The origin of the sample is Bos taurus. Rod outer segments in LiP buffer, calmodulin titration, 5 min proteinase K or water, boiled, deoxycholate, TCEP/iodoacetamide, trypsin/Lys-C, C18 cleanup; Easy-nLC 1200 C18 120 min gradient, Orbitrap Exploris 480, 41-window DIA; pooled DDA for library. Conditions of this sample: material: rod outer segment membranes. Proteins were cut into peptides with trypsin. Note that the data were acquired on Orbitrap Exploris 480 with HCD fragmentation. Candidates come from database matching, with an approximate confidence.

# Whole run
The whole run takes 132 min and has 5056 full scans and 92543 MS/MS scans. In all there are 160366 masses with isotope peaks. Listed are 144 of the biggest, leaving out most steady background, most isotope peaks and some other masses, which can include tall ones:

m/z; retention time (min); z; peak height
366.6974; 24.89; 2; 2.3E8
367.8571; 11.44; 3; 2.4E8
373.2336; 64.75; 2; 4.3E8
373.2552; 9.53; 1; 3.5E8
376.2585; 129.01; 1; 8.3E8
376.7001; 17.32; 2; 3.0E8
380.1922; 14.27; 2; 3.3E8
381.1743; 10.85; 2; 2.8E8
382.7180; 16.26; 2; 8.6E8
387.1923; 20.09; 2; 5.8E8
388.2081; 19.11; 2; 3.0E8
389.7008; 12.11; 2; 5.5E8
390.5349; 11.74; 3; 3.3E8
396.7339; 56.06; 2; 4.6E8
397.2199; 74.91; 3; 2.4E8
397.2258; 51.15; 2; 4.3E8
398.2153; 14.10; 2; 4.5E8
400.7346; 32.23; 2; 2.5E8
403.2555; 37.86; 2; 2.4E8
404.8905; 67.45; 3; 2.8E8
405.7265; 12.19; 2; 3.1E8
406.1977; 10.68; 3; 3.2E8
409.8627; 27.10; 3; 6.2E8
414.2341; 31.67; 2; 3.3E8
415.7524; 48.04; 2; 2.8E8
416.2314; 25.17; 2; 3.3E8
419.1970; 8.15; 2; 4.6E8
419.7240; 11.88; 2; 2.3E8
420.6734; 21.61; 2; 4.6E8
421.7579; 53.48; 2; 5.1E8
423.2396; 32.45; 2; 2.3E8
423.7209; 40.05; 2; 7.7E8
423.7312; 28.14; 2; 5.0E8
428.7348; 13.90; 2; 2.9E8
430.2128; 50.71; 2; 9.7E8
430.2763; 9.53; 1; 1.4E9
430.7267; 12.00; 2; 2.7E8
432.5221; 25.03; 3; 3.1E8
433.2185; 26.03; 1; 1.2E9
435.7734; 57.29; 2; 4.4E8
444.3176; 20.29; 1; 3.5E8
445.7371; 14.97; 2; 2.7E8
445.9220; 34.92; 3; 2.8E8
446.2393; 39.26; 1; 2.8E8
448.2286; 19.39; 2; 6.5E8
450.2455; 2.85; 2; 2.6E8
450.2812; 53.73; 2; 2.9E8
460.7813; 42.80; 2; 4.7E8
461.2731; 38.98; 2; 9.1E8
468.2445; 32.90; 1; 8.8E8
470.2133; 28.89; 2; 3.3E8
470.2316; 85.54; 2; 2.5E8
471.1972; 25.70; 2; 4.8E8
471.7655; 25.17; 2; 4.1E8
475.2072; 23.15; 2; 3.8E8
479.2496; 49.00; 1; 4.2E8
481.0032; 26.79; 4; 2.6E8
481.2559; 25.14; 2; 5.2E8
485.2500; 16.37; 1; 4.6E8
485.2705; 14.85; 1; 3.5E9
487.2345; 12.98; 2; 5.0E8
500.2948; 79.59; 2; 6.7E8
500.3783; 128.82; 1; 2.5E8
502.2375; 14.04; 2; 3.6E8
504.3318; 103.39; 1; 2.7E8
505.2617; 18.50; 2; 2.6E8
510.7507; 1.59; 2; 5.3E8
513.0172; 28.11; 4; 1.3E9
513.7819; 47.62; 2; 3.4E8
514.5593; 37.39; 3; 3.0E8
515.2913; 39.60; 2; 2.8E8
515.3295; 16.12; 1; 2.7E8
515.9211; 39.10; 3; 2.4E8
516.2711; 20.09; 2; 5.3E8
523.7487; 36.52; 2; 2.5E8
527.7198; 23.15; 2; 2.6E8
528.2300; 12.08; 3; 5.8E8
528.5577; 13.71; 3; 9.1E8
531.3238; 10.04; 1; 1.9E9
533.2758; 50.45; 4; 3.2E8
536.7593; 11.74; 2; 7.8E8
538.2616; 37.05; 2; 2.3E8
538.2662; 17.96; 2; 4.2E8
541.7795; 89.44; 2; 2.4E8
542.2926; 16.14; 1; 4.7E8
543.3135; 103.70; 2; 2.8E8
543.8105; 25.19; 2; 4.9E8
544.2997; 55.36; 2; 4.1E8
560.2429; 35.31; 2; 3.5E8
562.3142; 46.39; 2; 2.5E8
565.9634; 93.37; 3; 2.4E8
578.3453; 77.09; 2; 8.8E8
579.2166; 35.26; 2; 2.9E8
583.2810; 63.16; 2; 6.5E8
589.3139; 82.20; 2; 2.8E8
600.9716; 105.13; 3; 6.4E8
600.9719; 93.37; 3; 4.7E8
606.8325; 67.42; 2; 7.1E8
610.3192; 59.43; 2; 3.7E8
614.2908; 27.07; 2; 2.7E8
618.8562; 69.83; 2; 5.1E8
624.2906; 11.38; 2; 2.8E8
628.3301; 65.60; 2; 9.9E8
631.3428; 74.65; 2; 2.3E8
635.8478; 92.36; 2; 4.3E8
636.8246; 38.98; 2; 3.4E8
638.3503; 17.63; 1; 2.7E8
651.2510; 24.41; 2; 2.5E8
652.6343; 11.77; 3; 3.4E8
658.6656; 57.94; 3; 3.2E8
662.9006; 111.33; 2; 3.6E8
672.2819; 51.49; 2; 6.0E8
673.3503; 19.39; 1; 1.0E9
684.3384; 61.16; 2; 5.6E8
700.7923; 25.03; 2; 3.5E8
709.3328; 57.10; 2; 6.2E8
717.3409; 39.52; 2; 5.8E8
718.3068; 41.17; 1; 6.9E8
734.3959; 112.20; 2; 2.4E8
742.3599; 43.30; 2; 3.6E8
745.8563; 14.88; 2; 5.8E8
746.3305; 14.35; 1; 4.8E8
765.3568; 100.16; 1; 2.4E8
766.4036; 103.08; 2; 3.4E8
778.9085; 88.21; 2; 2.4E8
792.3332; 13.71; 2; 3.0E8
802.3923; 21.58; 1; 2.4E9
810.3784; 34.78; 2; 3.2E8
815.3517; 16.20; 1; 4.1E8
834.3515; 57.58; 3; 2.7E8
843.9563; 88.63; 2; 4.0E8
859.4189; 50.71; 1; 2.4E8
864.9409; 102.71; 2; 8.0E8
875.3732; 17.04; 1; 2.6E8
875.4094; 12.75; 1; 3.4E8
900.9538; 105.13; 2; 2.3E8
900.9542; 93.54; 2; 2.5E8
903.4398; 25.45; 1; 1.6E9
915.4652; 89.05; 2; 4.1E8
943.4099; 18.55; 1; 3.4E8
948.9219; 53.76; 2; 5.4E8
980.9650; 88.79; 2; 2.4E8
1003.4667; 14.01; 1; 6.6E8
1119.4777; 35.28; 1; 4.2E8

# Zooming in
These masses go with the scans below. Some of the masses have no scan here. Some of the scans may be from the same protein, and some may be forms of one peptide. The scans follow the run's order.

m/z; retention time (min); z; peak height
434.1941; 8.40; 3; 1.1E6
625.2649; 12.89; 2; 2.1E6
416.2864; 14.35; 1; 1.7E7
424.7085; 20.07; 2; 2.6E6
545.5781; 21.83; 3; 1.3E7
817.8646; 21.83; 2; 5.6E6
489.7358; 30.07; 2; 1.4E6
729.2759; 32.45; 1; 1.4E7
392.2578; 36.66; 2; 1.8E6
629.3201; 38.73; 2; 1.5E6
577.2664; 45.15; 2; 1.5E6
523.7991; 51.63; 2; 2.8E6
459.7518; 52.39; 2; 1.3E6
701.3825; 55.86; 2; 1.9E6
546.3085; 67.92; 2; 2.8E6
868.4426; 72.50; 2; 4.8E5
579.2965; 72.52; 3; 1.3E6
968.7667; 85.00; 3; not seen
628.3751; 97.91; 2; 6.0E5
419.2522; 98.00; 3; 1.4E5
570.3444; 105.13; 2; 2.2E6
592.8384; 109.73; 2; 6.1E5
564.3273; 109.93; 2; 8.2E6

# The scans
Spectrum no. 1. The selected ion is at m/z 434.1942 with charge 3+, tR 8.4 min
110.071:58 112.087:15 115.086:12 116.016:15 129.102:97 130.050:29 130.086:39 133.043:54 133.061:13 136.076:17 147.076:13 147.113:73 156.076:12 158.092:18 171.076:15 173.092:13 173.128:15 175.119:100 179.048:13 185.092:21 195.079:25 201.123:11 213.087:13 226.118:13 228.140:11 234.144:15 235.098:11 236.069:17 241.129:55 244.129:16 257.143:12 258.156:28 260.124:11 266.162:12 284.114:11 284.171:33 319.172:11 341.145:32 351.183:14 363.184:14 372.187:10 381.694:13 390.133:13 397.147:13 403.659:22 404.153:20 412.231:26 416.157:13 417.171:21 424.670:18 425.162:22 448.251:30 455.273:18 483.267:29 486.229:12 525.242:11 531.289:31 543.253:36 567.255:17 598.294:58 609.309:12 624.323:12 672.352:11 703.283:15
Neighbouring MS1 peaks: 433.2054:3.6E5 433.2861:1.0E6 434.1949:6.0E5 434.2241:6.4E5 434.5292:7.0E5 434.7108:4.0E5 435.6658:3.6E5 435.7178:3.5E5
Candidates: {"TRPGADC[Carbamidomethyl]GSDHK": "secure"}
Peak identities: 110.071 is immonium H, 112.087 is immonium R-NH3, 129.102 is y1-H2O, 130.086 is y1-NH3, 133.043 is immonium C(cam), 147.113 is y1, 226.118 is internal PGA, 241.129 is b2-NH3, 258.156 is b2, 266.162 is y2-H2O, 284.171 is y2, 341.145 is internal PGAD, 397.147 is internal GSDH, 412.231 is b4, 455.273 is a5, 483.267 is b5, 486.229 is y4, 525.242 is y5-H2O, 543.253 is y5, 598.294 is b6, 703.283 is y6

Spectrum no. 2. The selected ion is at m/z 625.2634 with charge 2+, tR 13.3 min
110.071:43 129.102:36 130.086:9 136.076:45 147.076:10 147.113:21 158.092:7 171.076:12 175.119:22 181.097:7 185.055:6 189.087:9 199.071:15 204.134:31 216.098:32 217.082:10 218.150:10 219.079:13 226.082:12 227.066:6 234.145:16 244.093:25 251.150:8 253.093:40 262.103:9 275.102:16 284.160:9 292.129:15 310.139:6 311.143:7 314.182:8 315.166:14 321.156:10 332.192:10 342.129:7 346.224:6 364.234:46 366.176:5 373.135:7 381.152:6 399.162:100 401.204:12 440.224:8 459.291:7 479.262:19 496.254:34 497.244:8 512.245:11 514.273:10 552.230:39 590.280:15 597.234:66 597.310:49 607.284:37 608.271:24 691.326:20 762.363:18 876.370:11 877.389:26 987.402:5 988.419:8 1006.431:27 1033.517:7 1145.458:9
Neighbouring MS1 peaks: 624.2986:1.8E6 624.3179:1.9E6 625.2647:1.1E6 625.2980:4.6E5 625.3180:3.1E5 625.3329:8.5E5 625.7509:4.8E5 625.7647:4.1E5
Candidates: {"NEEDATNEEAK": "secure"}
Peak identities: 129.102 is y1-H2O, 130.086 is y1-NH3, 147.113 is y1, 216.098 is a2, 218.150 is y2, 226.082 is b2-H2O, 227.066 is b2-NH3, 244.093 is b2, 373.135 is b3, 590.280 is y5, 691.326 is y6, 762.363 is y7, 877.389 is y8, 988.419 is y9-H2O, 1006.431 is y9

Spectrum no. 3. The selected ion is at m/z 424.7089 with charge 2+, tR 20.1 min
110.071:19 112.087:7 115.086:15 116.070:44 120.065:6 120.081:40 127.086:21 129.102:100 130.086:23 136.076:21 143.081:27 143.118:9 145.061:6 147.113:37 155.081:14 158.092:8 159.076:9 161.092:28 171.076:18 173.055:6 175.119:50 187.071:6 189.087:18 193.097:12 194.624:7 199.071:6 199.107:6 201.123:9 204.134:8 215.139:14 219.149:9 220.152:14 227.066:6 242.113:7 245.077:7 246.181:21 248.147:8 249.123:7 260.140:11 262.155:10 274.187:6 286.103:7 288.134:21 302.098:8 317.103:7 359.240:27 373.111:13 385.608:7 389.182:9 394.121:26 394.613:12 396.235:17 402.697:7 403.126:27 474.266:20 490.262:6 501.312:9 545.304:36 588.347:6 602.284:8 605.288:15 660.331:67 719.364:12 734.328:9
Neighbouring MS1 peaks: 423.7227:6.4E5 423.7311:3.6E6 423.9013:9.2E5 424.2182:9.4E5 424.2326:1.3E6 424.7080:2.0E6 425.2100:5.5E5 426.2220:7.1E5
Candidates: {"STDADLAR": "secure"}
Peak identities: 112.087 is immonium R-NH3, 158.092 is y1-NH3, 161.092 is a2, 171.076 is b2-H2O, 175.119 is y1, 189.087 is b2, 286.103 is b3-H2O, 302.098 is internal DAD, 359.240 is y3, 474.266 is y4, 545.304 is y5, 660.331 is y6

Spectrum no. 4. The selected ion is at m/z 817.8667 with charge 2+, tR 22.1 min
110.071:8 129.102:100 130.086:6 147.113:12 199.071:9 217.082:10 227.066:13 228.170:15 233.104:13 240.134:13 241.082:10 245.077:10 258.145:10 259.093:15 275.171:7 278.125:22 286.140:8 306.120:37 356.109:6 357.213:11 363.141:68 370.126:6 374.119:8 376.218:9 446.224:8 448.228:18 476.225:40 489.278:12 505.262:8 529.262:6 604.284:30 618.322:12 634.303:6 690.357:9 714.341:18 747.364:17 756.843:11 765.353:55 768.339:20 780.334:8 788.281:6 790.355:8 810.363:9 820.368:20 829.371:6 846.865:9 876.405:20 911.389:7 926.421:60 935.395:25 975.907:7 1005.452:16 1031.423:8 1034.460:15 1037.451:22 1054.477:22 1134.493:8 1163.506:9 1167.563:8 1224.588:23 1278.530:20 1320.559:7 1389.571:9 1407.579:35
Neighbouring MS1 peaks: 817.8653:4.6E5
Candidates: {"VKEDEVDGEEETQK": "probable"}
Peak identities: 129.102 is y1-H2O, 130.086 is y1-NH3, 147.113 is y1, 228.170 is b2, 258.145 is y2-NH3, 275.171 is y2, 356.109 is internal EDE-H2O, 357.213 is b3, 374.119 is internal EDE, 376.218 is y3, 505.262 is y4, 634.303 is y5, 768.339 is y13^2, 820.368 is y7, 935.395 is y8, 1034.460 is y9, 1163.506 is y10, 1278.530 is y11, 1389.571 is y12-H2O, 1407.579 is y12

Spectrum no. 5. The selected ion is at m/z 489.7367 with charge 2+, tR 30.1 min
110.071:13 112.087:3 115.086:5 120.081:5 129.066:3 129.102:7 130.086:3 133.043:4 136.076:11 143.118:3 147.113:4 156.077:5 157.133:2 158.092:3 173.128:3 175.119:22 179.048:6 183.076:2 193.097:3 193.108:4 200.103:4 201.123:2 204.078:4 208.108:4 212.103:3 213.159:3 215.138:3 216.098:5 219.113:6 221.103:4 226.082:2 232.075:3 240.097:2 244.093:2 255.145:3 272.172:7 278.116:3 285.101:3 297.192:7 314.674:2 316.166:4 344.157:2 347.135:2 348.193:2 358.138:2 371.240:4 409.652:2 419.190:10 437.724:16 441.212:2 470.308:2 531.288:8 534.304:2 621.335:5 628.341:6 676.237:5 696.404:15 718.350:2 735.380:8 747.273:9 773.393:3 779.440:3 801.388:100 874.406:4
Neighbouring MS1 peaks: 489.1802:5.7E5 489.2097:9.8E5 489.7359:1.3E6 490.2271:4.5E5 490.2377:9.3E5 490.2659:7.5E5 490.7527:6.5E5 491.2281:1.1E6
Candidates: {"NENSYVPR": "secure"}
Peak identities: 112.087 is immonium R-NH3, 136.076 is immonium Y, 158.092 is y1-NH3, 175.119 is y1, 216.098 is a2, 226.082 is b2-H2O, 244.093 is b2, 255.145 is y2-NH3, 272.172 is y2, 358.138 is b3, 371.240 is y3, 534.304 is y4, 621.335 is y5, 718.350 is y6-NH3, 735.380 is y6

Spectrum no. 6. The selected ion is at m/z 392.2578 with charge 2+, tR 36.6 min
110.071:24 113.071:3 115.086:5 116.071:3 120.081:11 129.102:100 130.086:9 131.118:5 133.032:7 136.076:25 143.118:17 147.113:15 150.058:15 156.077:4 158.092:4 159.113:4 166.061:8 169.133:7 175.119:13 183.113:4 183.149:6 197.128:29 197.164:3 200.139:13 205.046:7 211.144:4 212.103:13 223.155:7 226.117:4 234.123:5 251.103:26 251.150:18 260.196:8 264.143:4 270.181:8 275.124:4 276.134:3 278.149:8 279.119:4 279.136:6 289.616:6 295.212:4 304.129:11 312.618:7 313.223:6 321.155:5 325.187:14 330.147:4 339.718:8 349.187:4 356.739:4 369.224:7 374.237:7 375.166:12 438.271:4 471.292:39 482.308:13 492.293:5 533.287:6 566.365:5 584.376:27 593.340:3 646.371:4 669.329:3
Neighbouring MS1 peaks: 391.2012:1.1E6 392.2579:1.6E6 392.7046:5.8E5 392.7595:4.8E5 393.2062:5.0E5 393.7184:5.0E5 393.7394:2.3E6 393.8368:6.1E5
Candidates: {"AKLPNLK": "secure"}
Peak identities: 129.102 is y1-H2O, 130.086 is y1-NH3, 147.113 is y1, 183.113 is b2-NH3, 197.128 is b4-NH3^2, 200.139 is b2, 260.196 is y2, 295.212 is b3-H2O, 313.223 is b3, 325.187 is internal LPN, 356.739 is y6^2, 374.237 is y3, 438.271 is internal LPNL, 471.292 is y4, 584.376 is y5

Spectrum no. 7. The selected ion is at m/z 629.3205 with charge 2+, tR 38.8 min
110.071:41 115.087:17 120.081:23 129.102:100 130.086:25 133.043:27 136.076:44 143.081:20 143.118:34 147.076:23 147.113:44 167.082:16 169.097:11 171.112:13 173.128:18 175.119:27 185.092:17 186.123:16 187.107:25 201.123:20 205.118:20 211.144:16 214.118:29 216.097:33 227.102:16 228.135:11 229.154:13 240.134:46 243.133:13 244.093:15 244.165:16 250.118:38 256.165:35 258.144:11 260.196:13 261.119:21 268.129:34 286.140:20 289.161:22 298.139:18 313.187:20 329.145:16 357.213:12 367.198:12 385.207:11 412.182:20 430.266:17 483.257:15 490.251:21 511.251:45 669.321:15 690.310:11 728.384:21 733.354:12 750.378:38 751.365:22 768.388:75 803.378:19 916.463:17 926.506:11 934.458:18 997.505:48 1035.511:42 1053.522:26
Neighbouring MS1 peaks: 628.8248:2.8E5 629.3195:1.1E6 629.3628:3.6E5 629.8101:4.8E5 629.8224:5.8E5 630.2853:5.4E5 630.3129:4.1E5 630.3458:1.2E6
Candidates: {"EKPEANVPSTVS": "favoured"}
Peak identities: 187.107 is y2-H2O, 205.118 is y2, 240.134 is b2-H2O, 258.144 is b2, 268.129 is internal PST-H2O, 286.140 is internal PST, 298.139 is internal PEA, 385.207 is internal VPST, 412.182 is internal PEAN, 490.251 is y5, 511.251 is internal PEANV, 669.321 is b6, 750.378 is b7-H2O, 751.365 is b7-NH3, 768.388 is b7, 934.458 is b9-H2O, 1035.511 is b10-H2O, 1053.522 is b10

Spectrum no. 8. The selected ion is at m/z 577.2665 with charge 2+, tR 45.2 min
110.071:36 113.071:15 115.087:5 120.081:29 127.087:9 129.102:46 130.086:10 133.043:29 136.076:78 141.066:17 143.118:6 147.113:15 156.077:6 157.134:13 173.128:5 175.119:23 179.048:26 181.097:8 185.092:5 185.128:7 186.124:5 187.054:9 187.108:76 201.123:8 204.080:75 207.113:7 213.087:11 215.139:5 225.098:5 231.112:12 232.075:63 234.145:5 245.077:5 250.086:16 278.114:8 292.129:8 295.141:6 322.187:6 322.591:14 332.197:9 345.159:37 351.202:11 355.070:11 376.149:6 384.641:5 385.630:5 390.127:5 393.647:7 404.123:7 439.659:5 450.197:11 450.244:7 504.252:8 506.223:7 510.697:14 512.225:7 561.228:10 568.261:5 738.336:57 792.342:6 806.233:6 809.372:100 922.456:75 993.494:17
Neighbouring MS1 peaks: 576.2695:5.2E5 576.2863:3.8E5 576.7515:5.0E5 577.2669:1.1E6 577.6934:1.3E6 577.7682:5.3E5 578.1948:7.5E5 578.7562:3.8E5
Candidates: {"C[Carbamidomethyl]ALAC[Carbamidomethyl]QQFR": "secure"}
Peak identities: 120.081 is immonium F, 133.043 is a1, 157.134 is internal AL-CO, 175.119 is y1, 185.128 is internal AL, 204.080 is a2, 232.075 is b2, 322.187 is y2, 345.159 is b3, 450.244 is y3, 568.261 is p-H2O^2, 738.336 is y5, 792.342 is y6-NH3, 809.372 is y6, 922.456 is y7, 993.494 is y8

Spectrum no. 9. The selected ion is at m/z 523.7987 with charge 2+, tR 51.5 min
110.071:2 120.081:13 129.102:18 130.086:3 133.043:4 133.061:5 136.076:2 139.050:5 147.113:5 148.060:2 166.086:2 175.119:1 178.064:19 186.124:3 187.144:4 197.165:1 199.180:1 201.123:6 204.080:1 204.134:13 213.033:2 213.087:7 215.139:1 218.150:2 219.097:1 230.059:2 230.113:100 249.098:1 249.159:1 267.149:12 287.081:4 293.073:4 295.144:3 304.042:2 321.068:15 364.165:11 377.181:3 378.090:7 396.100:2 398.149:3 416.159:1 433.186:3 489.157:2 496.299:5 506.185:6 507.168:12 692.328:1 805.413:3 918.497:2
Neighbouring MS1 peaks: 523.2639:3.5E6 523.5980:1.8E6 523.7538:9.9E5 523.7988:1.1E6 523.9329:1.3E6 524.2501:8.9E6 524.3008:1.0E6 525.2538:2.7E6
Candidates: {"KLIDEMVAK": "probable"}
Peak identities: 129.102 is y1-H2O, 130.086 is y1-NH3, 147.113 is y1, 201.123 is y2-NH3, 218.150 is y2, 692.328 is y6, 805.413 is y7, 918.497 is y8

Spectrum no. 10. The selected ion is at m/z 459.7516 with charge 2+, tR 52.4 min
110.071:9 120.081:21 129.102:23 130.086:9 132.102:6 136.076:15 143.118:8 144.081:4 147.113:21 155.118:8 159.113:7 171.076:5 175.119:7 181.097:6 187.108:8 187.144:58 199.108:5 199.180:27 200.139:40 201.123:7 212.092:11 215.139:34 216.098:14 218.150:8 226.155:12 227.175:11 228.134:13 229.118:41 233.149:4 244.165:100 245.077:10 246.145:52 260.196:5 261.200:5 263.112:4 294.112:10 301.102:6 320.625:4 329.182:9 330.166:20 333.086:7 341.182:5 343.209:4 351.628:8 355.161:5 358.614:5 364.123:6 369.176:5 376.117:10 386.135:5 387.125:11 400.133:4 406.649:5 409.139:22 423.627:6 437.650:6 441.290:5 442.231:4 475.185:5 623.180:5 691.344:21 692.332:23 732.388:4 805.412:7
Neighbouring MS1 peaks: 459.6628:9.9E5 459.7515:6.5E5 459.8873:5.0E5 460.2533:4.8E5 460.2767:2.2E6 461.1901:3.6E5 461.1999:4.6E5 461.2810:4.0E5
Compared with scan 9, the neutral mass is about 128.09 Da lighter. Shared peaks include scan 9's y1, y2, y6 and y7.
Candidates: {"LIDEMVAK": "favoured"}
Peak identities: 129.102 is y1-H2O, 130.086 is y1-NH3, 147.113 is y1, 199.180 is a2, 200.139 is y2-H2O, 201.123 is y2-NH3, 218.150 is y2, 227.175 is b2, 692.332 is y6, 805.412 is y7

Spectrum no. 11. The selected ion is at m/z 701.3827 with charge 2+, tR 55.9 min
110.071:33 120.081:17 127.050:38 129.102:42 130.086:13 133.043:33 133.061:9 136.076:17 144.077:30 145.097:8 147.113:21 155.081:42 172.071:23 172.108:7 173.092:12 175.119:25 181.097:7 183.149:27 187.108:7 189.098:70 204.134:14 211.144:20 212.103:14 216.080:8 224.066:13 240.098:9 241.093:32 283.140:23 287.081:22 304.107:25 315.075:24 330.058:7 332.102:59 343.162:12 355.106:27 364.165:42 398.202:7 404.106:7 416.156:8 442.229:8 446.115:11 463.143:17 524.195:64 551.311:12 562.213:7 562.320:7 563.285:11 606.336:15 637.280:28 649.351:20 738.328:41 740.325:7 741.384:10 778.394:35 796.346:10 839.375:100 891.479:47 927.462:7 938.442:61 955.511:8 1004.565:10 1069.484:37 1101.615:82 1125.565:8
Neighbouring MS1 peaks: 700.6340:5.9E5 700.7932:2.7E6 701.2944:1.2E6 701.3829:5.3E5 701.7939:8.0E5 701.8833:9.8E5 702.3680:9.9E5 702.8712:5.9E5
Candidates: {"ATQPIIESSTNIK": "secure"}
Peak identities: 129.102 is y1-H2O, 130.086 is y1-NH3, 145.097 is a2, 147.113 is y1, 155.081 is b2-H2O, 173.092 is b2, 283.140 is b3-H2O, 398.202 is b4, 551.311 is y10^2, 562.320 is y5, 606.336 is y11-H2O^2, 649.351 is y6, 778.394 is y7, 891.479 is y8, 1004.565 is y9, 1101.615 is y10

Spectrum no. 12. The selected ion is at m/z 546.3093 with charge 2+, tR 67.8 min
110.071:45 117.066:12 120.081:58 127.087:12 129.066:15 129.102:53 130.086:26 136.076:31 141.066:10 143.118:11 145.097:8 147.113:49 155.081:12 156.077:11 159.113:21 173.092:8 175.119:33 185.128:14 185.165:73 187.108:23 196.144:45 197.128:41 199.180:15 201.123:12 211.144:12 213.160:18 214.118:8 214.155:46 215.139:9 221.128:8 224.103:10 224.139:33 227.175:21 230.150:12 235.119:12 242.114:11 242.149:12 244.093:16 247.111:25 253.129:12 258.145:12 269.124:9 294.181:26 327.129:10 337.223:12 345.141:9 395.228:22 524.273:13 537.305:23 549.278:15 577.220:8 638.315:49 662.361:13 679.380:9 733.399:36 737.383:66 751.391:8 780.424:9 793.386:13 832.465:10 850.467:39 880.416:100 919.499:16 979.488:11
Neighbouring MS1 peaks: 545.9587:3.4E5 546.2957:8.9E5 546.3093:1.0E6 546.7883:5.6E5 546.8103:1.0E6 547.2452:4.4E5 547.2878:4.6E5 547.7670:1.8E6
Candidates: {"QLIVNETFK": "secure"}
Peak identities: 120.081 is immonium F, 129.102 is y1-H2O, 130.086 is y1-NH3, 147.113 is y1, 214.155 is a2, 224.139 is b2-H2O, 242.149 is b2, 294.181 is y2, 327.129 is internal NET-H2O, 337.223 is b3-H2O, 345.141 is internal NET, 395.228 is y3, 524.273 is y4, 537.305 is p-H2O^2, 638.315 is y5, 679.380 is b6-H2O, 737.383 is y6, 780.424 is b7-H2O, 850.467 is y7

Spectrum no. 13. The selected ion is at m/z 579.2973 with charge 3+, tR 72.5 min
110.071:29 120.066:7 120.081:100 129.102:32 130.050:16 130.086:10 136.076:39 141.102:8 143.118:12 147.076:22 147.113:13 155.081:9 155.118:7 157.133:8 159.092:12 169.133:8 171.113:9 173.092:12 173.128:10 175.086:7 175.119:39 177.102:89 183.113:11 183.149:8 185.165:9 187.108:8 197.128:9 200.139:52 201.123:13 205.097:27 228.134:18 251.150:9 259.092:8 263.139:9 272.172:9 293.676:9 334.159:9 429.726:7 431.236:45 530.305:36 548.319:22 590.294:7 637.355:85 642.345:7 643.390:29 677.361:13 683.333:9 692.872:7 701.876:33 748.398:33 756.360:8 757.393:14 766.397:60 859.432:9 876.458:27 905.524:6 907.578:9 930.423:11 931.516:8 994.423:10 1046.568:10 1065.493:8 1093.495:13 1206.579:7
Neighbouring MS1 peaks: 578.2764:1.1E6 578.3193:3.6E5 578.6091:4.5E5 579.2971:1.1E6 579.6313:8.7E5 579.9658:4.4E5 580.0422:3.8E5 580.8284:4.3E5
Candidates: {"GFEEPDRYVIVGAQR": "secure"}
Peak identities: 120.081 is immonium F, 136.076 is immonium Y, 175.119 is y1, 177.102 is a2, 205.097 is b2, 228.134 is internal VGA, 259.092 is internal EE, 263.139 is internal YV, 431.236 is y4, 530.305 is y5, 637.355 is y11^2, 643.390 is y6, 692.872 is y12-H2O^2, 701.876 is y12^2, 757.393 is y13-H2O^2, 766.397 is y13^2, 905.524 is y8, 994.423 is b8, 1065.493 is a9, 1093.495 is b9, 1206.579 is b10

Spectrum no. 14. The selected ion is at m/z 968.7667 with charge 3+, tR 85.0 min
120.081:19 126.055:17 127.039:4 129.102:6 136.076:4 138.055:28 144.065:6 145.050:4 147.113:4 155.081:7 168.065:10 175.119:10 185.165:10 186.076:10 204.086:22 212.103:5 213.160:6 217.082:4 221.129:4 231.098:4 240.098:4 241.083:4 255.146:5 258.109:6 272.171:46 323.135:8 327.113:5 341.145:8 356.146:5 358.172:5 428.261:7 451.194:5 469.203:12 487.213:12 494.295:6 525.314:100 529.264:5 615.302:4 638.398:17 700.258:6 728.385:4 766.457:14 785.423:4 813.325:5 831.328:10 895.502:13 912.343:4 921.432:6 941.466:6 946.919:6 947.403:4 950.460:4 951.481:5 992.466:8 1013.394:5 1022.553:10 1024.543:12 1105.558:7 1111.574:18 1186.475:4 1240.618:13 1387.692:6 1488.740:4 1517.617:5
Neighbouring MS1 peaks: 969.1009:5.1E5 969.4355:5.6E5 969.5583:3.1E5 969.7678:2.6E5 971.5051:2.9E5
Candidates: {"EAGTQPSC[Carbamidomethyl]PEETETFESEEQLPGVPR": "secure"}
Peak identities: 120.081 is immonium F, 155.081 is internal PG, 175.119 is y1, 217.082 is internal ES, 231.098 is internal ET, 240.098 is b3-H2O, 255.146 is y2-NH3, 258.109 is b3, 272.171 is y2, 341.145 is b4-H2O, 356.146 is internal PEE, 358.172 is internal AGTQ, 428.261 is y4, 469.203 is b5-H2O, 487.213 is b5, 525.314 is y5, 638.398 is y6, 700.258 is internal PSC[Carbamidomethyl]PEE, 766.457 is y7, 813.325 is b8-H2O, 831.328 is b8, 895.502 is y8, 1024.543 is y9, 1111.574 is y10, 1186.475 is b11, 1240.618 is y11, 1387.692 is y12, 1488.740 is y13, 1517.617 is b14

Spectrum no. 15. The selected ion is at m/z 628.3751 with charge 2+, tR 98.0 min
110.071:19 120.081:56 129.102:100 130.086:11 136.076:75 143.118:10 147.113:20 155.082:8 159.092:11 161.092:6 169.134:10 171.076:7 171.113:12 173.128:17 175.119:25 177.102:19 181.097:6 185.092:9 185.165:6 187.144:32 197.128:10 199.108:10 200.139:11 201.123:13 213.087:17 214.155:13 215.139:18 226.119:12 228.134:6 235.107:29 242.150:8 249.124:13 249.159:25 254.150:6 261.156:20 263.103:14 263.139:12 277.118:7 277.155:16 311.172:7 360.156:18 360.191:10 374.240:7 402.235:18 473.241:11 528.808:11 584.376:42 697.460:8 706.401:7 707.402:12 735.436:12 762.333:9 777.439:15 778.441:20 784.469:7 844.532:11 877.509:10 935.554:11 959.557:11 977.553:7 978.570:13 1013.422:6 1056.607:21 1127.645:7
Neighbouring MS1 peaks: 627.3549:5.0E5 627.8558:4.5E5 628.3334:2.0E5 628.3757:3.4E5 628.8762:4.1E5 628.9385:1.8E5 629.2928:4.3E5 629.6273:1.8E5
Candidates: {"KAPDFLPLLNK": "secure"}
Peak identities: 120.081 is immonium F, 129.102 is y1-H2O, 130.086 is y1-NH3, 147.113 is y1, 200.139 is b2, 261.156 is y2, 360.156 is internal PDF, 374.240 is y3, 473.241 is internal PDFL, 528.808 is y9^2, 584.376 is y5, 697.460 is y6, 844.532 is y7, 959.557 is y8, 978.570 is b9-NH3, 1056.607 is y9, 1127.645 is y10

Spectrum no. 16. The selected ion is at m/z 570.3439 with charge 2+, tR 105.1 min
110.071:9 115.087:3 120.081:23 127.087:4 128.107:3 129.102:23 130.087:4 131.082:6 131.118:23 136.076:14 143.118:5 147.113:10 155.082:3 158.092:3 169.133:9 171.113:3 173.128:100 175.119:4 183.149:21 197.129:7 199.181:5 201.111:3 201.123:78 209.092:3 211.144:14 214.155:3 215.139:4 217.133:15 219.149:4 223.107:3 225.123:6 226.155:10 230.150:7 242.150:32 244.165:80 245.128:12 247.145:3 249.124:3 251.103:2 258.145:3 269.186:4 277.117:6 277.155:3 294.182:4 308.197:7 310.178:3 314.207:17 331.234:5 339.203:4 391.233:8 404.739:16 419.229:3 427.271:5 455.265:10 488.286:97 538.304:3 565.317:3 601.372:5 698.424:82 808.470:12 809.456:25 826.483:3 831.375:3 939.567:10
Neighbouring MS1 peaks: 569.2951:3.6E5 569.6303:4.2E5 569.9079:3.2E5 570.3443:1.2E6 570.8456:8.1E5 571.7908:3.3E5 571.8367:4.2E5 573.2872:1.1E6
Candidates: {"SLLQPIPFPK": "secure"}
Peak identities: 120.081 is immonium F, 129.102 is y1-H2O, 130.087 is y1-NH3, 147.113 is y1, 173.128 is a2, 183.149 is internal PI-CO, 201.123 is b2, 211.144 is internal PI, 214.155 is internal LQ-CO, 217.133 is internal PF-CO, 226.155 is y2-H2O, 242.150 is internal LQ, 244.165 is y2, 245.128 is internal PF, 308.197 is internal PIP, 314.207 is b3, 339.203 is internal LQP, 391.233 is y3, 455.265 is internal PIPF, 488.286 is y4, 601.372 is y5, 698.424 is y6, 809.456 is y7-NH3, 826.483 is y7, 939.567 is y8

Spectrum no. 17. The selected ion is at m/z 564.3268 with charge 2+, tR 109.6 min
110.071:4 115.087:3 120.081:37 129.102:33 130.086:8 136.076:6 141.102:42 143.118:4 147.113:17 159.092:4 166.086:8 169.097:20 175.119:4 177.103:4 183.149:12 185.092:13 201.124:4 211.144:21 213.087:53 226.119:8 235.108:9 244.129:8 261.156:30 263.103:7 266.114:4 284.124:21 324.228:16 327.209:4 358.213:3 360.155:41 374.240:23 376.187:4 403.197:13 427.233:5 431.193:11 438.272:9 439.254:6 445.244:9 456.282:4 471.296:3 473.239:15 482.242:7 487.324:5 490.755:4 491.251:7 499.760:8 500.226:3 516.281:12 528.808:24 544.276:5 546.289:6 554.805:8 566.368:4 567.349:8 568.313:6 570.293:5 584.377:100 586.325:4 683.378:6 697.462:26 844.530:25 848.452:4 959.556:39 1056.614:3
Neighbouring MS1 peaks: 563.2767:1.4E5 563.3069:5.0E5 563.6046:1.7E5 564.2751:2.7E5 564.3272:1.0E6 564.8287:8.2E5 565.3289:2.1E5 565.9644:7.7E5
Against scan 15, this peptide measures about 128.10 Da lighter. Recurring here: that scan's y2, y3, y5, y6, y7, y8, y9 and y9^2.
Candidates: {"APDFLPLLNK": "secure"}
Peak identities: 120.081 is immonium F, 129.102 is y1-H2O, 130.086 is y1-NH3, 141.102 is a2, 147.113 is y1, 169.097 is b2, 183.149 is internal LP-CO, 185.092 is internal PD-CO, 211.144 is internal LP, 213.087 is internal PD, 235.108 is internal DF-CO, 244.129 is y2-NH3, 261.156 is y2, 263.103 is internal DF, 266.114 is b3-H2O, 284.124 is b3, 324.228 is internal LPL, 358.213 is internal FLP, 360.155 is internal PDF, 374.240 is y3, 376.187 is internal DFL, 403.197 is a4, 431.193 is b4, 438.272 is internal PLLN, 471.296 is internal FLPL, 473.239 is internal PDFL, 487.324 is y4, 516.281 is a5, 528.808 is y9^2, 544.276 is b5, 567.349 is y5-NH3, 570.293 is internal PDFLP, 584.377 is y5, 683.378 is internal PDFLPL, 697.462 is y6, 844.530 is y7, 959.556 is y8, 1056.614 is y9

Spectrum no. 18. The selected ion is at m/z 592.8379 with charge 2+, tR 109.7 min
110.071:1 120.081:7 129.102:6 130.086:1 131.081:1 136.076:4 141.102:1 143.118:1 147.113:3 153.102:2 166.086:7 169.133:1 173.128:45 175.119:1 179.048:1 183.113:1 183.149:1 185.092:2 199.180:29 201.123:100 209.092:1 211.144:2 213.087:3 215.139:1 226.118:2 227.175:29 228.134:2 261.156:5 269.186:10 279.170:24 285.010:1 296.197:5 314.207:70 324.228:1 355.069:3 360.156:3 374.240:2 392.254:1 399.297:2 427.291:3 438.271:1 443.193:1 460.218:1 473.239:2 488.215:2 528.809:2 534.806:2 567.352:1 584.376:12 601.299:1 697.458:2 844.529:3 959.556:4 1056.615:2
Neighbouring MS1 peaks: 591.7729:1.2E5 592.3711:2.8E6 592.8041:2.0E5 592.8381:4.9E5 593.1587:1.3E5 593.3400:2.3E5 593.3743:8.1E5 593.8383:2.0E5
Candidates: {"[Carbamidomethyl]-APDFLPLLNK": "outside chance"}
Peak identities: 120.081 is immonium F, 129.102 is y1-H2O, 130.086 is y1-NH3, 147.113 is y1, 226.118 is b2, 261.156 is y2, 374.240 is y3, 460.218 is a4, 488.215 is b4, 528.809 is y9^2, 567.352 is y5-NH3, 584.376 is y5, 601.299 is b5, 697.458 is y6, 844.529 is y7, 959.556 is y8, 1056.615 is y9

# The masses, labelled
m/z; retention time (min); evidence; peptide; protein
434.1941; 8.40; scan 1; TRPGADC[Carbamidomethyl]GSDHK; CFDP2
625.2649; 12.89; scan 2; NEEDATNEEAK; CFDP2
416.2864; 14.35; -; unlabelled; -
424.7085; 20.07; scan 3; STDADLAR; CMIP
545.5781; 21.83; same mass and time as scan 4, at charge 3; VKEDEVDGEEETQK; CFDP2 (or a close relative)
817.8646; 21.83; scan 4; VKEDEVDGEEETQK; CFDP2 (or a close relative)
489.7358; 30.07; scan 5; NENSYVPR; TFRC
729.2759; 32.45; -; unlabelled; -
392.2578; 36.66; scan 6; AKLPNLK; CMIP
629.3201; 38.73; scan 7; EKPEANVPSTVS (uncertain); CFDP2, if the peptide is right
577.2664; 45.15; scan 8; C[Carbamidomethyl]ALAC[Carbamidomethyl]QQFR; RP2
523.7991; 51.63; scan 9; KLIDEMVAK; RP2
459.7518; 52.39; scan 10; LIDEMVAK (uncertain); RP2, if the peptide is right
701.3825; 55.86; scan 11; ATQPIIESSTNIK; RP2
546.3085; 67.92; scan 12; QLIVNETFK; RP2
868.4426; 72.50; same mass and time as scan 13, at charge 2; GFEEPDRYVIVGAQR; TFRC
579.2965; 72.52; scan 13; GFEEPDRYVIVGAQR; TFRC
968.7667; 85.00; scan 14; EAGTQPSC[Carbamidomethyl]PEETETFESEEQLPGVPR; TFRC
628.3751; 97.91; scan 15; KAPDFLPLLNK; RP2
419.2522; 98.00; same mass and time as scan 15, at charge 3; KAPDFLPLLNK; RP2
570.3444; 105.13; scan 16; SLLQPIPFPK; CMIP
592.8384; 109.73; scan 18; [Carbamidomethyl]-APDFLPLLNK (only a guess); RP2, if the peptide is right
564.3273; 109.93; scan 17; APDFLPLLNK; RP2

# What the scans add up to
- Scans 1, 2 and 4: 3 peptides of Craniofacial development protein 2 (CFDP2, O02751). These scans cover residues 33-46, 466-477 and 501-511 of its 592 residues. 1 of the peptides could also come from a close relative. Scan 7 may belong here too.
- Scans 3, 6 and 16: 3 peptides of C-Maf inducing protein (CMIP, F1N6D6). These scans cover residues 492-501, 664-671 and 774-780 of its 790 residues.
- Scans 5, 13 and 14: 3 peptides of Transferrin receptor protein 1 (TFRC, A0AAA9U1C1). These scans cover residues 140-165, 192-199 and 441-455 of its 806 residues.
- Scans 8, 9, 11, 12, 15 and 17: 6 peptides of Protein XRP2 (RP2, A7Z024). These scans cover residues 110-118, 132-144, 252-260, 284-294 and 312-320 of its 350 residues. Scans 10 and 18 may belong here too.